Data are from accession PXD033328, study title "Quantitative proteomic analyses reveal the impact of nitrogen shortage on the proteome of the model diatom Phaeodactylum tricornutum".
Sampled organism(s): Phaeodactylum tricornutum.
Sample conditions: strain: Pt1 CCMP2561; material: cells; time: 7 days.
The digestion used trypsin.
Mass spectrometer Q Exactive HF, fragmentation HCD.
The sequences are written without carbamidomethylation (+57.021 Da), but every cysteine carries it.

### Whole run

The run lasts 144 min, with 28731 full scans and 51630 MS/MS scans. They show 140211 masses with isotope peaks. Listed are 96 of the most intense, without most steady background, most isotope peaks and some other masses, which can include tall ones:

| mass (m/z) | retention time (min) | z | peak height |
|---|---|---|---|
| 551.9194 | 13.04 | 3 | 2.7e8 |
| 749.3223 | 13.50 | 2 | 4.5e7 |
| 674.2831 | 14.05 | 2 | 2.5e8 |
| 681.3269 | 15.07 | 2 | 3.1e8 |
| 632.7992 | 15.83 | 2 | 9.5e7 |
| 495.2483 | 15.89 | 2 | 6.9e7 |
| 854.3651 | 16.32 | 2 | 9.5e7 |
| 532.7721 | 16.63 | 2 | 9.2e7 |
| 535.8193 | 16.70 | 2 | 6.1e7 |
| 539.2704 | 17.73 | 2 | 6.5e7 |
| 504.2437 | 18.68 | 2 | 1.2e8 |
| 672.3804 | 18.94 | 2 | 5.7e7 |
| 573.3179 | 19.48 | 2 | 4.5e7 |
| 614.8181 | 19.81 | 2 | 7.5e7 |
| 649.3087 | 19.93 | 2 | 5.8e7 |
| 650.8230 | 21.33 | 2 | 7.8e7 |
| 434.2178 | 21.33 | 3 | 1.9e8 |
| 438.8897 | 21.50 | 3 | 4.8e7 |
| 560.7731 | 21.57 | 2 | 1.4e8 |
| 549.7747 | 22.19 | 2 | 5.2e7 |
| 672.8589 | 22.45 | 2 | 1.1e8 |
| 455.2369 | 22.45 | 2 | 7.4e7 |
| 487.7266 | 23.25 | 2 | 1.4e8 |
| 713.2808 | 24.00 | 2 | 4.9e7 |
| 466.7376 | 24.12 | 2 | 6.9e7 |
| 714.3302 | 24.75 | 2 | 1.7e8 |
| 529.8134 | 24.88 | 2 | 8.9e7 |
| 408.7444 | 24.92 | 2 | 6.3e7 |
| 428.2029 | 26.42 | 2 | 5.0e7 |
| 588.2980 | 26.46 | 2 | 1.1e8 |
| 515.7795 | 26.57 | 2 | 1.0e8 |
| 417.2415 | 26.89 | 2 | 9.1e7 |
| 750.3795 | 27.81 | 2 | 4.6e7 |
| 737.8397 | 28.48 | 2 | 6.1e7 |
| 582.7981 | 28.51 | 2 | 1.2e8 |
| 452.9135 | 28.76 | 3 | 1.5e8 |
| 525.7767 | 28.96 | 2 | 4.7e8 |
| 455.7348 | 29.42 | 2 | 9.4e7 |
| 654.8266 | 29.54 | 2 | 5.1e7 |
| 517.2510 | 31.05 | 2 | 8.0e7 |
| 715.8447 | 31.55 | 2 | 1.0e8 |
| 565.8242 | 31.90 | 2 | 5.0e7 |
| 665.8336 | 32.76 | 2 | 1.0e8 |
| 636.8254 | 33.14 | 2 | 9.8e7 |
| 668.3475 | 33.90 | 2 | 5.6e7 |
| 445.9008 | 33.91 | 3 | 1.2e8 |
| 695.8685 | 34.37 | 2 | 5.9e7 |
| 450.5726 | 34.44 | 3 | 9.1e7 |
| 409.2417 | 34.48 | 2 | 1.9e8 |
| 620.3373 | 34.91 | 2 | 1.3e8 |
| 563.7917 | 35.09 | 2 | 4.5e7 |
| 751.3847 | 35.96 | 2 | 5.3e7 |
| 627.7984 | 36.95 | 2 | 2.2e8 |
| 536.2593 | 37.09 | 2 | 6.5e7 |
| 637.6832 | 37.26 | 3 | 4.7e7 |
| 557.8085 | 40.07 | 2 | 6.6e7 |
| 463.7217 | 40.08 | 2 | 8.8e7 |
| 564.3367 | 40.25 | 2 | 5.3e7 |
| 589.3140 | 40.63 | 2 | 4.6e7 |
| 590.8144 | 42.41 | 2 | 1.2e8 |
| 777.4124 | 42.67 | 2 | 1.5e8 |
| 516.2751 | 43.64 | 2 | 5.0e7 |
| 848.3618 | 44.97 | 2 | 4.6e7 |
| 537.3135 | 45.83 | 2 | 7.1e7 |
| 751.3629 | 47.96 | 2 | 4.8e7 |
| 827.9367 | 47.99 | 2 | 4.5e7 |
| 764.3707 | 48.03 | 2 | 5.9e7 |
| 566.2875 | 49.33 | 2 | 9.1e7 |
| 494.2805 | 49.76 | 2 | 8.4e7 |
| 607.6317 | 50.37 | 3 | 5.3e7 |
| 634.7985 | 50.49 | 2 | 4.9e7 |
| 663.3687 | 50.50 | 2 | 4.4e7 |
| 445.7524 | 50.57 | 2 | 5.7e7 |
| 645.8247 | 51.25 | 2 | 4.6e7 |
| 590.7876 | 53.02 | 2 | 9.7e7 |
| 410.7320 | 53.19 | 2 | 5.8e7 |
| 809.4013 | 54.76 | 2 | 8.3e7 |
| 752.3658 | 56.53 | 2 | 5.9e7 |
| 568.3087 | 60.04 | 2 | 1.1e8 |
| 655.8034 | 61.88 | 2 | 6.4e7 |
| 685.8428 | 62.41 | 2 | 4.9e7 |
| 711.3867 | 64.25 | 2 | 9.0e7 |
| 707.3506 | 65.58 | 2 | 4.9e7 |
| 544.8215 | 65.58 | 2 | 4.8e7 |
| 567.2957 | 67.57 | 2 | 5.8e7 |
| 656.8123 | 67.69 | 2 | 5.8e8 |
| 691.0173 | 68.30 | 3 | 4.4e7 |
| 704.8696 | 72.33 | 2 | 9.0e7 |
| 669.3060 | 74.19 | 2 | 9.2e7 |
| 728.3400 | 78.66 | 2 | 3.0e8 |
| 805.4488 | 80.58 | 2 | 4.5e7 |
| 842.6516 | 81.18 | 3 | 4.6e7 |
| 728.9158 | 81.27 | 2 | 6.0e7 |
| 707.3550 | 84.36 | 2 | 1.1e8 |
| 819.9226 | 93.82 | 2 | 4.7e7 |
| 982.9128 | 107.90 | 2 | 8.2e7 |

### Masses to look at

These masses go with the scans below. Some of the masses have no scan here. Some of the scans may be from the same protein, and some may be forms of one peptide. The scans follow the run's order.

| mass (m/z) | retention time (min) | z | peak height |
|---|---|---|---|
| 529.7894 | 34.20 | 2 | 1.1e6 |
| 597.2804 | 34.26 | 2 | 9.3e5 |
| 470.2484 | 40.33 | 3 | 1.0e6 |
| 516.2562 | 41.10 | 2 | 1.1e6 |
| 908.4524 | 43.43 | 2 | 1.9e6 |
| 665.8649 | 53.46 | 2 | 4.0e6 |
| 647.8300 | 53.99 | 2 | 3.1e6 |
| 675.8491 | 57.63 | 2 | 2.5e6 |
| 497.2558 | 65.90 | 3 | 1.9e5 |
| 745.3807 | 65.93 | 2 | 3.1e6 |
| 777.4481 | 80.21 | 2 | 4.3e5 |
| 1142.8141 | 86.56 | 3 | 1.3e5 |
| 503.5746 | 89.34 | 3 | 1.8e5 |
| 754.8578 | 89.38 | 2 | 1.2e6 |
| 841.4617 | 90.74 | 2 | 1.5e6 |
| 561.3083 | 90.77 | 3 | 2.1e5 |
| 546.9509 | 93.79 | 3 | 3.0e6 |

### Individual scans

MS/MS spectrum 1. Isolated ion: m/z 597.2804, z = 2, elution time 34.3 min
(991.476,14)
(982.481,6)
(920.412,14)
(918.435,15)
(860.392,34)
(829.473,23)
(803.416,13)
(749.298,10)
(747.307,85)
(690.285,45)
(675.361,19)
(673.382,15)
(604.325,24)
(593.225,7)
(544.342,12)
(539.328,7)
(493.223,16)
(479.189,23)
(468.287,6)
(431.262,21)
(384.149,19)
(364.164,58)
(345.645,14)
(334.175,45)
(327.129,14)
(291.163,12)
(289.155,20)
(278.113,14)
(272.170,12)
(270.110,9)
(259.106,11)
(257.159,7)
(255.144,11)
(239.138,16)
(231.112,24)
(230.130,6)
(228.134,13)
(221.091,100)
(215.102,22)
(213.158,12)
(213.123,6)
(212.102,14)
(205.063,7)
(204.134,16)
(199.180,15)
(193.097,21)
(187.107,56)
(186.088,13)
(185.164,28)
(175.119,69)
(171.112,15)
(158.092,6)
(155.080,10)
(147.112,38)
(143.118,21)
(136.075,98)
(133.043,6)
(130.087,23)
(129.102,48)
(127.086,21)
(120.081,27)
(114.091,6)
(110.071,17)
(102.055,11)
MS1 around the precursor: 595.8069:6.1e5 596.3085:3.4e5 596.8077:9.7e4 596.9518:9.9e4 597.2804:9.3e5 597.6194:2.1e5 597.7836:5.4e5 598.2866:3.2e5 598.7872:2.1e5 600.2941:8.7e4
Top hit: YGLLGPNDCGK, good
From: ABC transporter domain-containing protein (PHATRDRAFT_27838, B7G0T6)
Ion assignments: 127.09 int GP-CO; 129.10 y1-H2O; 130.09 y1-NH3; 133.04 imm(C(cam)); 136.08 imm(Y); 143.12 int GL-CO; 147.11 y1; 155.08 int GP; 171.11 int GL; 187.11 y2-NH3; 193.10 a2; 204.13 y2; 212.10 int PN; 221.09 b2; 327.13 int PND; 334.18 b3; 345.65 y6^2; 364.16 y3; 384.15 int GPND; 479.19 y4; 690.29 y6; 747.31 y7; 860.39 y8

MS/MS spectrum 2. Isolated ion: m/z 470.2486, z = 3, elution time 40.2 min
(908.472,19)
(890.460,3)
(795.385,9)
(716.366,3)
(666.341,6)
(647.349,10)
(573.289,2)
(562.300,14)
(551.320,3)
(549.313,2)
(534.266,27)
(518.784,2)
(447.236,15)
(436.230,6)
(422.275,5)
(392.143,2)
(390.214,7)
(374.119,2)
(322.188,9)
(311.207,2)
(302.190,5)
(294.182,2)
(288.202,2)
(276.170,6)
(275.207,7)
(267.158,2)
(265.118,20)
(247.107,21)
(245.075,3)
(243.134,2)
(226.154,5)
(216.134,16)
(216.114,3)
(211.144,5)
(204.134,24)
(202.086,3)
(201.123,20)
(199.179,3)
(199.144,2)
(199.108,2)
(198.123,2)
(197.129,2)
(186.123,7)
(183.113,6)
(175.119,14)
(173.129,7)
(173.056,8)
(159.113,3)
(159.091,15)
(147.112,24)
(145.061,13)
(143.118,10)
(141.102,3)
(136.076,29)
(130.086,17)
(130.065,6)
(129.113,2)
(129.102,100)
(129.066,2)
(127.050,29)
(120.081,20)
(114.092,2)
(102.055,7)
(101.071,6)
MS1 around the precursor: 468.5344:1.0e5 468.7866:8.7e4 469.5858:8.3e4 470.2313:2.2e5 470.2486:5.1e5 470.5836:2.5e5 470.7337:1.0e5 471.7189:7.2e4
Top hit: GDISKLEDEFKK, firm
From: ABC transporter domain-containing protein (PHATRDRAFT_27838, B7G0T6)
Ion assignments: 102.06 imm(E); 120.08 imm(F); 129.10 y1-H2O; 130.09 y1-NH3; 145.06 a2; 147.11 y1; 173.06 b2; 267.16 y4-H2O^2; 275.21 y2; 374.12 int EDE; 392.14 int DEF; 422.28 y3; 518.78 y8^2; 551.32 y4; 562.30 y9^2; 666.34 y5; 795.39 y6; 890.46 y7-H2O; 908.47 y7

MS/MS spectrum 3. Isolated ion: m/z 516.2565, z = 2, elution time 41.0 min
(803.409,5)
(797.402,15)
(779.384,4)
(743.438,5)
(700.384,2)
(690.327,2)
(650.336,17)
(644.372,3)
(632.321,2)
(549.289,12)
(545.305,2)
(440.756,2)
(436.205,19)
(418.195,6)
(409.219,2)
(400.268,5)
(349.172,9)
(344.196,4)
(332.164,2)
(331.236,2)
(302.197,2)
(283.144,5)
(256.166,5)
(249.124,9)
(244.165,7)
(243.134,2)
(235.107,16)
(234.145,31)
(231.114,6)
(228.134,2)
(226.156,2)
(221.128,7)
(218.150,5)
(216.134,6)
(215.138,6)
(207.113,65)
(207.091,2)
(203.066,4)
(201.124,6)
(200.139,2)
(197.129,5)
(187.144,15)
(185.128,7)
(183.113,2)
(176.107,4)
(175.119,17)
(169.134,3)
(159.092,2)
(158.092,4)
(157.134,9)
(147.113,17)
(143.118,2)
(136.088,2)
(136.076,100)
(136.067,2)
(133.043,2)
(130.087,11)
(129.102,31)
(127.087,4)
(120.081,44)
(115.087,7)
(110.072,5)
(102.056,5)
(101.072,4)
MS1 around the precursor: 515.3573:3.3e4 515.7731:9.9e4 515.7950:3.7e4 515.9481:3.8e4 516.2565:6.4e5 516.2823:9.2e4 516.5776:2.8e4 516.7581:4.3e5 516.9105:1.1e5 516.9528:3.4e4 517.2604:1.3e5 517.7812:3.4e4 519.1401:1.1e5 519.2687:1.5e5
Top hit: AYFTLSDSK, firm
From: ABC transporter domain-containing protein (PHATRDRAFT_27838, B7G0T6)
Ion assignments: 120.08 imm(F); 129.10 y1-H2O; 130.09 y1-NH3; 136.08 imm(Y); 147.11 y1; 183.11 int LS-H2O; 187.14 int TL-CO; 197.13 int TL-H2O; 201.12 int LS; 203.07 int SD; 207.11 a2; 215.14 int TL; 216.13 y2-H2O; 221.13 int FT-CO; 231.11 int FT-H2O; 234.15 y2; 235.11 b2; 249.12 int FT; 349.17 y3; 418.20 y4-H2O; 436.21 y4; 549.29 y5; 632.32 y6-H2O; 650.34 y6; 797.40 y7

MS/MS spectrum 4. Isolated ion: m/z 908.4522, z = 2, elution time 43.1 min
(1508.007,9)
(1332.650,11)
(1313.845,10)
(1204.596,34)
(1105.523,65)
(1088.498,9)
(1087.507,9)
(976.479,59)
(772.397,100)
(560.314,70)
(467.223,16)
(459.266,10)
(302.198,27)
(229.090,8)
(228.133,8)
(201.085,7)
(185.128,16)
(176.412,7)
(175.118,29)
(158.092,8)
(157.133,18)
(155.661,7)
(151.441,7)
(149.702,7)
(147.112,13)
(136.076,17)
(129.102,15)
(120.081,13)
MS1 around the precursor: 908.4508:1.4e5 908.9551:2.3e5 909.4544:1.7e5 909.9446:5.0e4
Top hit: AIANNQVEGFPDTGQVR, firm
From: ABC transporter domain-containing protein (PHATRDRAFT_27838, B7G0T6)
Ion assignments: 120.08 imm(F); 157.13 a2; 158.09 y1-NH3; 175.12 y1; 185.13 b2; 228.13 int QV; 229.09 int NN; 459.27 y4; 467.22 b5-NH3; 560.31 y5; 772.40 y7; 976.48 y9; 1087.51 y10-H2O; 1088.50 y10-NH3; 1105.52 y10; 1204.60 y11; 1332.65 y12

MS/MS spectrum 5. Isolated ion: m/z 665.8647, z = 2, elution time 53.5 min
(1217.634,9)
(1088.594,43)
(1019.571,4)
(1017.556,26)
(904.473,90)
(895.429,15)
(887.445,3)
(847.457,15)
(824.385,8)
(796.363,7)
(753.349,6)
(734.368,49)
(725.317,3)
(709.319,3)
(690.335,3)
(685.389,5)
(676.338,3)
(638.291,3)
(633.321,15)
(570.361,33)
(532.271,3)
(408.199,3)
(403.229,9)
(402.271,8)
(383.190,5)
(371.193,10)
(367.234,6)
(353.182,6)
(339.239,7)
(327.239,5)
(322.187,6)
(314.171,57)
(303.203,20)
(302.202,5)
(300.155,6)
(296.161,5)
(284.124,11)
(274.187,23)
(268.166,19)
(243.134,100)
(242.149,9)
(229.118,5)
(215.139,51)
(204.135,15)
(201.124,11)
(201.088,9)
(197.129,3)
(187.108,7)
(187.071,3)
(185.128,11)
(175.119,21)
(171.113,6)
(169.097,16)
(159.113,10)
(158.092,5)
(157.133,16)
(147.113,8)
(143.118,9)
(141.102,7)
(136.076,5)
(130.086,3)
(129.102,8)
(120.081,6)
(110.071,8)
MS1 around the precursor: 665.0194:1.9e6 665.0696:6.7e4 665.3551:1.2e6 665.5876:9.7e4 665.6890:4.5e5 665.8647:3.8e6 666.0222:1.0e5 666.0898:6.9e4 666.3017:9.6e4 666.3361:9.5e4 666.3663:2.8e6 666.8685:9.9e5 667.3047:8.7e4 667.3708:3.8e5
Top hit: IEALGITTEEVR, firm
From: ABC transporter domain-containing protein (PHATRDRAFT_27838, B7G0T6)
Ion assignments: 143.12 int LG-CO; 157.13 int AL-CO; 158.09 y1-NH3; 171.11 int LG; 175.12 y1; 185.13 int AL; 201.09 int EA; 201.12 int EV-CO; 215.14 a2; 229.12 int EV; 242.15 int ALG; 243.13 b2; 274.19 y2; 296.16 b3-H2O; 314.17 b3; 371.19 int EALG; 403.23 y3; 532.27 y4; 633.32 y5; 734.37 y6; 847.46 y7; 887.45 y8-NH3; 904.47 y8; 1017.56 y9; 1088.59 y10; 1217.63 y11

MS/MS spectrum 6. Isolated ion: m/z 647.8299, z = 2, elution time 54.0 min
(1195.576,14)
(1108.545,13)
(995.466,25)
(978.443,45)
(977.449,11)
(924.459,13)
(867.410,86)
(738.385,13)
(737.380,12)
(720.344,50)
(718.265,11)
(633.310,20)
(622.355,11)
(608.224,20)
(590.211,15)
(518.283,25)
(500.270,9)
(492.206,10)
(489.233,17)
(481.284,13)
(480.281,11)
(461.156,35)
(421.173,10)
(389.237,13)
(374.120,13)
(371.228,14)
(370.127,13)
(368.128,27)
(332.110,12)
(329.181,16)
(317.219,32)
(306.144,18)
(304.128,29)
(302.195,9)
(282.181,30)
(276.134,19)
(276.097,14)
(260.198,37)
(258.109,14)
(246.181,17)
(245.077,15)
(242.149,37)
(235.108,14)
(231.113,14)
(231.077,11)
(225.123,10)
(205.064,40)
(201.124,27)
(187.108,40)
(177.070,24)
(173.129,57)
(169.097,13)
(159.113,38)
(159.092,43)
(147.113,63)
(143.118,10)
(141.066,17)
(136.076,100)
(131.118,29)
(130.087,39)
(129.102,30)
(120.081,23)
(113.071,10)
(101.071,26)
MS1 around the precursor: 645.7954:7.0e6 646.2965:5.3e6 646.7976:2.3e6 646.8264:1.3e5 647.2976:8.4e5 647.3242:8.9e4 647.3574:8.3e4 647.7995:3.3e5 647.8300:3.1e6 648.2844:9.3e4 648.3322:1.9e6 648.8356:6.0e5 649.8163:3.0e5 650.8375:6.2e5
Top hit: VSLQFSDEEIK, firm
From: ABC transporter domain-containing protein (PHATRDRAFT_27838, B7G0T6)
Ion assignments: 101.07 imm(Q); 120.08 imm(F); 129.10 y1-H2O; 130.09 y1-NH3; 147.11 y1; 159.11 a2; 169.10 b2-H2O; 173.13 int SL-CO; 187.11 b2; 201.12 int SL; 235.11 int FS; 242.15 int LQ; 245.08 int DE; 260.20 y2; 276.13 int QF; 282.18 b3-H2O; 329.18 int SLQ; 332.11 int SDE; 371.23 y3-H2O; 374.12 int DEE; 389.24 y3; 489.23 y8-H2O^2; 500.27 y4-H2O; 518.28 y4; 633.31 y5; 720.34 y6; 867.41 y7; 977.45 y8-H2O; 978.44 y8-NH3; 995.47 y8; 1108.55 y9; 1195.58 y10

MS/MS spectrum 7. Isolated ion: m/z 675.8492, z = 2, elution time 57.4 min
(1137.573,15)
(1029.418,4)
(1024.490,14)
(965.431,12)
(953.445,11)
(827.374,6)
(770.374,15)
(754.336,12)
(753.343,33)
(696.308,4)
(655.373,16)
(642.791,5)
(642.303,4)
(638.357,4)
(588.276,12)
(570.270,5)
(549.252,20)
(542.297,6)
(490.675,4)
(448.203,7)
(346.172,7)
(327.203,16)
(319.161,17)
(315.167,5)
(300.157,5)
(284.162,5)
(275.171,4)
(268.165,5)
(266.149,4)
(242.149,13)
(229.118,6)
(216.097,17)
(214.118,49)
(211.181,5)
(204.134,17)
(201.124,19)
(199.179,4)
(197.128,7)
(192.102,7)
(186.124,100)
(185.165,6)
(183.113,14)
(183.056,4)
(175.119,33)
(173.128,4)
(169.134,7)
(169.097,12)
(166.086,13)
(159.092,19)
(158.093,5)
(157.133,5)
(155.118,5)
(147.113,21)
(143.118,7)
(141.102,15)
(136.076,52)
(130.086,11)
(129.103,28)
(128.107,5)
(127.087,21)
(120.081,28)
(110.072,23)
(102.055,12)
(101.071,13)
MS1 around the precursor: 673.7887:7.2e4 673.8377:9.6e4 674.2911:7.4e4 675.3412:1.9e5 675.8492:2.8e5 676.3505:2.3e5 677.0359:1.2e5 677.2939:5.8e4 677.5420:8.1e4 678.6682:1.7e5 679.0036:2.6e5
Top hit: NVLATVGFTEDGK, firm
From: ABC transporter domain-containing protein (PHATRDRAFT_27838, B7G0T6)
Ion assignments: 102.06 imm(E); 120.08 imm(F); 129.10 y1-H2O; 130.09 y1-NH3; 147.11 y1; 173.13 int TV-CO; 183.11 int TV-H2O; 186.12 a2; 201.12 int TV; 204.13 y2; 214.12 b2; 319.16 y3; 327.20 b3; 448.20 y4; 549.25 y5; 638.36 b7-NH3; 655.37 b7; 696.31 y6; 753.34 y7; 953.45 y9; 1024.49 y10; 1137.57 y11

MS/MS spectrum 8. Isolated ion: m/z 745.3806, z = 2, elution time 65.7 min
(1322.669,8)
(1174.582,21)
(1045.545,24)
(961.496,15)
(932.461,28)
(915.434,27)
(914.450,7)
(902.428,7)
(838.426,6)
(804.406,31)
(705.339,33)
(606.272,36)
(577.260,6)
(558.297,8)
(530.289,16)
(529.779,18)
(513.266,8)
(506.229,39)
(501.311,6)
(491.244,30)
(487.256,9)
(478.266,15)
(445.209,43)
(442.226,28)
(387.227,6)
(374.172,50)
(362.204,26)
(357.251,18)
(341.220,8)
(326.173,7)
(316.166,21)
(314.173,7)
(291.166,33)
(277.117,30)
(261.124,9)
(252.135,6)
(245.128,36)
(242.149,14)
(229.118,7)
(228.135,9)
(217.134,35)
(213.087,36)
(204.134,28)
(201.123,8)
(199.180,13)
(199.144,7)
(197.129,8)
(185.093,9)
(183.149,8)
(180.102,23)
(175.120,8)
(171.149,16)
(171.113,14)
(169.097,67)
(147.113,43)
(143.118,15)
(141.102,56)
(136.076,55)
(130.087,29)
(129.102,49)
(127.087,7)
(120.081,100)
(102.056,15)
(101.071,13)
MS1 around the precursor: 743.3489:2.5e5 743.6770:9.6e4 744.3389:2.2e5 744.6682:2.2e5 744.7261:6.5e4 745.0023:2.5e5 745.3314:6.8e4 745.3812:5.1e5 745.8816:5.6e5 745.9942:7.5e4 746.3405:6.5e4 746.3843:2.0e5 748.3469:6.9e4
Top hit: APFEIQVVDEASGK, firm
From: ABC transporter domain-containing protein (PHATRDRAFT_27838, B7G0T6)
Ion assignments: 101.07 imm(Q); 102.06 imm(E); 120.08 imm(F); 129.10 y1-H2O; 130.09 y1-NH3; 141.10 a2; 147.11 y1; 169.10 b2; 171.15 int VV-CO; 199.14 int VV; 204.13 y2; 217.13 int PF-CO; 228.14 int QV; 242.15 int IQ; 245.13 int PF; 277.12 int FE; 291.17 y3; 314.17 int VVD; 316.17 b3; 341.22 int IQV; 362.20 y4; 374.17 int PFE; 442.23 int QVVD; 445.21 b4; 487.26 int PFEI; 491.24 y5; 558.30 b5; 606.27 y6; 705.34 y7; 804.41 y8; 914.45 y9-H2O; 915.43 y9-NH3; 932.46 y9; 1045.55 y10; 1174.58 y11

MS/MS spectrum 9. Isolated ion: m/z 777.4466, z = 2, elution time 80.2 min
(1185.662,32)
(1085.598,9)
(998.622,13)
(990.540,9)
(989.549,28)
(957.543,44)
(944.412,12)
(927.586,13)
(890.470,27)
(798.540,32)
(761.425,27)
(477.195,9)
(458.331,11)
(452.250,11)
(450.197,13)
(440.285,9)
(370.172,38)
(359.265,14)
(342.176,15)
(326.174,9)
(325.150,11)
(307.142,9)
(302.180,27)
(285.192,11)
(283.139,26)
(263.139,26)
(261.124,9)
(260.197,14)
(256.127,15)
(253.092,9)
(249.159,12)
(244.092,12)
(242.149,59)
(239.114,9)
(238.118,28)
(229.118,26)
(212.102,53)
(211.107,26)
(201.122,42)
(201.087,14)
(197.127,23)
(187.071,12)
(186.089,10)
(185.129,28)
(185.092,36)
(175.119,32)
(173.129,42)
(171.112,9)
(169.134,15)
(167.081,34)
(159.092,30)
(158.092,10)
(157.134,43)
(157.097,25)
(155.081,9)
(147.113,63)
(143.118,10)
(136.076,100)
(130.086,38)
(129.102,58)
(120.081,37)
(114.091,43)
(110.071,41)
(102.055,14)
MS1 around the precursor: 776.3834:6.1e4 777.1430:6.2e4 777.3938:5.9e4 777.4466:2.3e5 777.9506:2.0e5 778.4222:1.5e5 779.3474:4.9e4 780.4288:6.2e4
Top hit: ALGAENAEGGLLVVIK, firm
From: ABC transporter domain-containing protein (PHATRDRAFT_27838, B7G0T6)
Ion assignments: 102.06 imm(E); 129.10 y1-H2O; 130.09 y1-NH3; 147.11 y1; 157.13 a2; 185.13 b2; 242.15 b3; 244.09 int EGG; 260.20 y2; 359.27 y3; 458.33 y4; 798.54 y8; 927.59 y9; 998.62 y10

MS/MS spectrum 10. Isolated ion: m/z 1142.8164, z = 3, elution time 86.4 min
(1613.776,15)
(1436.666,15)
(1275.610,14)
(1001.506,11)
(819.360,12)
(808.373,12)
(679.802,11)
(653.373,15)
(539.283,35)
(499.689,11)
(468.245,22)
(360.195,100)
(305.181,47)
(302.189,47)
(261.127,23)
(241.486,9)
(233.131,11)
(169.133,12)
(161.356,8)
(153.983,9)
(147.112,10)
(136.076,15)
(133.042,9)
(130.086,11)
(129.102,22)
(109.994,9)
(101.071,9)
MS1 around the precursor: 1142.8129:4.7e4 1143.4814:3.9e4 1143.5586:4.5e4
Top hit: M[Oxidation]LVVPEEDEDEDDSEELCNCTFTLAYGTK as its M+1 isotope, good
From: ABC transporter domain-containing protein (PHATRDRAFT_27838, B7G0T6)
Ion assignments: 129.10 y1-H2O; 130.09 y1-NH3; 133.04 imm(C(cam)); 136.08 imm(Y); 147.11 y1; 233.13 a2; 261.13 b2; 305.18 y3; 360.20 b3; 468.25 y4; 539.28 y5; 1275.61 y11

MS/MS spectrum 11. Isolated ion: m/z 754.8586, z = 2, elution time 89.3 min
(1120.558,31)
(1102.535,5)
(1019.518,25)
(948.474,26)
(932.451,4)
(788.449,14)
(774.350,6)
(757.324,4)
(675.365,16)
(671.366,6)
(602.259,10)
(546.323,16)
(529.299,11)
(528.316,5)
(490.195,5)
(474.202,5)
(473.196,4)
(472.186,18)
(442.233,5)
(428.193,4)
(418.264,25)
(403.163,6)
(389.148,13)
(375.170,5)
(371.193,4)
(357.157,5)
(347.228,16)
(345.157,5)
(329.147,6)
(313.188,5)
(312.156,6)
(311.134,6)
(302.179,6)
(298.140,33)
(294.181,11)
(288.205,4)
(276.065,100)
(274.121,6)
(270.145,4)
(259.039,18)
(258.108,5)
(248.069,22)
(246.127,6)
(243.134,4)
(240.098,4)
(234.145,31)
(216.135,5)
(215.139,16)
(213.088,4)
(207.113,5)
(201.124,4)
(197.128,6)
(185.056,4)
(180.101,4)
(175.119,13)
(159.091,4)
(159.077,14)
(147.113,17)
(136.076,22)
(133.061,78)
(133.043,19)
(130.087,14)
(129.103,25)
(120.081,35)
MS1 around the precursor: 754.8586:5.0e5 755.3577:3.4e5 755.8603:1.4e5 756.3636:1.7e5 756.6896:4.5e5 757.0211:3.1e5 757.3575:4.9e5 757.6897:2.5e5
Top hit: DCLTACLEQALSK, firm
From: ABC transporter domain-containing protein (PHATRDRAFT_27838, B7G0T6)
Ion assignments: 129.10 y1-H2O; 130.09 y1-NH3; 133.04 imm(C(cam)); 147.11 y1; 197.13 int LT-H2O; 201.12 int LS; 215.14 int LT; 216.14 y2-H2O; 234.15 y2; 240.10 int EQ-H2O; 243.13 int LE; 246.13 int CL-CO; 248.07 a2; 258.11 int EQ; 274.12 int CL; 276.07 b2; 311.13 int EQA-H2O; 313.19 int QAL; 329.15 int EQA; 345.16 int ACL; 347.23 y3; 357.16 int CLT-H2O; 371.19 int LEQ; 375.17 int CLT; 389.15 b3; 403.16 int CLE; 418.26 y4; 472.19 b4-H2O; 474.20 int ACLE; 490.20 b4; 528.32 y5-H2O; 529.30 y5-NH3; 546.32 y5; 675.37 y6; 788.45 y7; 948.47 y8; 1019.52 y9; 1120.56 y10

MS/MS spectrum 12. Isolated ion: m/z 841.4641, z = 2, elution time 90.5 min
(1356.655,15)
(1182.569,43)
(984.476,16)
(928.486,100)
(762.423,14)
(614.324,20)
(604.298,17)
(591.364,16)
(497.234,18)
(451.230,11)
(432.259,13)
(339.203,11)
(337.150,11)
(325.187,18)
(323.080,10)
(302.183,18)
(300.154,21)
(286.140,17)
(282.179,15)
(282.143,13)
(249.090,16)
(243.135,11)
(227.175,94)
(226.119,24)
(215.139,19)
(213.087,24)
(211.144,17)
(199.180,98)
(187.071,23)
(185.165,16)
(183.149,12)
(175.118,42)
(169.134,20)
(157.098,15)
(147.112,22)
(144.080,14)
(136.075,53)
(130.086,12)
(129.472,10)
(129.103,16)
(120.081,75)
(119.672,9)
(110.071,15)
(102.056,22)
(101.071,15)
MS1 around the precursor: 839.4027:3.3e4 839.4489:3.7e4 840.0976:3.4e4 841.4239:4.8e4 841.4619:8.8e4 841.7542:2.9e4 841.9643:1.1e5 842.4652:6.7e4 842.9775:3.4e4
Top hit: LLVGEIEPQVGDVWK, good
From: ABC transporter domain-containing protein (PHATRDRAFT_27838, B7G0T6)
Ion assignments: 101.07 imm(Q); 102.06 imm(E); 129.10 y1-H2O; 130.09 y1-NH3; 147.11 y1; 199.18 a2; 227.18 b2; 282.14 int GEI-H2O; 286.14 int VGE; 300.15 int GEI; 325.19 int PQV; 432.26 y3; 497.23 int PQVGD; 604.30 y5; 928.49 y8

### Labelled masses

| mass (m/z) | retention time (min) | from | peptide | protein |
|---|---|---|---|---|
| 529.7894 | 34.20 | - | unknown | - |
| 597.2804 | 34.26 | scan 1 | YGLLGPNDCGK | ABC transporter domain-containing protein (B7G0T6) |
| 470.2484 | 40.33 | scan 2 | GDISKLEDEFKK | ABC transporter domain-containing protein (B7G0T6) |
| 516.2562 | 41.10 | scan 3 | AYFTLSDSK | ABC transporter domain-containing protein (B7G0T6) |
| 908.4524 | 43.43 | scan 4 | AIANNQVEGFPDTGQVR | ABC transporter domain-containing protein (B7G0T6) |
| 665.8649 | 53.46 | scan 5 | IEALGITTEEVR | ABC transporter domain-containing protein (B7G0T6) |
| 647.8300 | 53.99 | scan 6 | VSLQFSDEEIK | ABC transporter domain-containing protein (B7G0T6) |
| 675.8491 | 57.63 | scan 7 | NVLATVGFTEDGK | ABC transporter domain-containing protein (B7G0T6) |
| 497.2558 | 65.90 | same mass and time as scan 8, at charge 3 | APFEIQVVDEASGK | ABC transporter domain-containing protein (B7G0T6) |
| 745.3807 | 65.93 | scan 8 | APFEIQVVDEASGK | ABC transporter domain-containing protein (B7G0T6) |
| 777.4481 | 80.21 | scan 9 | ALGAENAEGGLLVVIK | ABC transporter domain-containing protein (B7G0T6) |
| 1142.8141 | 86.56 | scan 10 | M[Oxidation]LVVPEEDEDEDDSEELCNCTFTLAYGTK as its M+1 isotope | ABC transporter domain-containing protein (B7G0T6) |
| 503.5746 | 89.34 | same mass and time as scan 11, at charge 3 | DCLTACLEQALSK | ABC transporter domain-containing protein (B7G0T6) |
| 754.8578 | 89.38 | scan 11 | DCLTACLEQALSK | ABC transporter domain-containing protein (B7G0T6) |
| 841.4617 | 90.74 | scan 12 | LLVGEIEPQVGDVWK | ABC transporter domain-containing protein (B7G0T6) |
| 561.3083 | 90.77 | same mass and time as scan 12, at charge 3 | LLVGEIEPQVGDVWK | ABC transporter domain-containing protein (B7G0T6) |
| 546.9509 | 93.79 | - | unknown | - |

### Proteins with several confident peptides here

- Scans 1, 2, 3, 4, 5, 6, 7, 8, 9, 10, 11 and 12: 12 peptides of ABC transporter domain-containing protein (PHATRDRAFT_27838, B7G0T6). These scans cover residues 74-86, 316-343, 394-422, 438-448, 454-470, 497-521, 625-633, 701-715, 761-771 and 775-788 of its 1040 residues.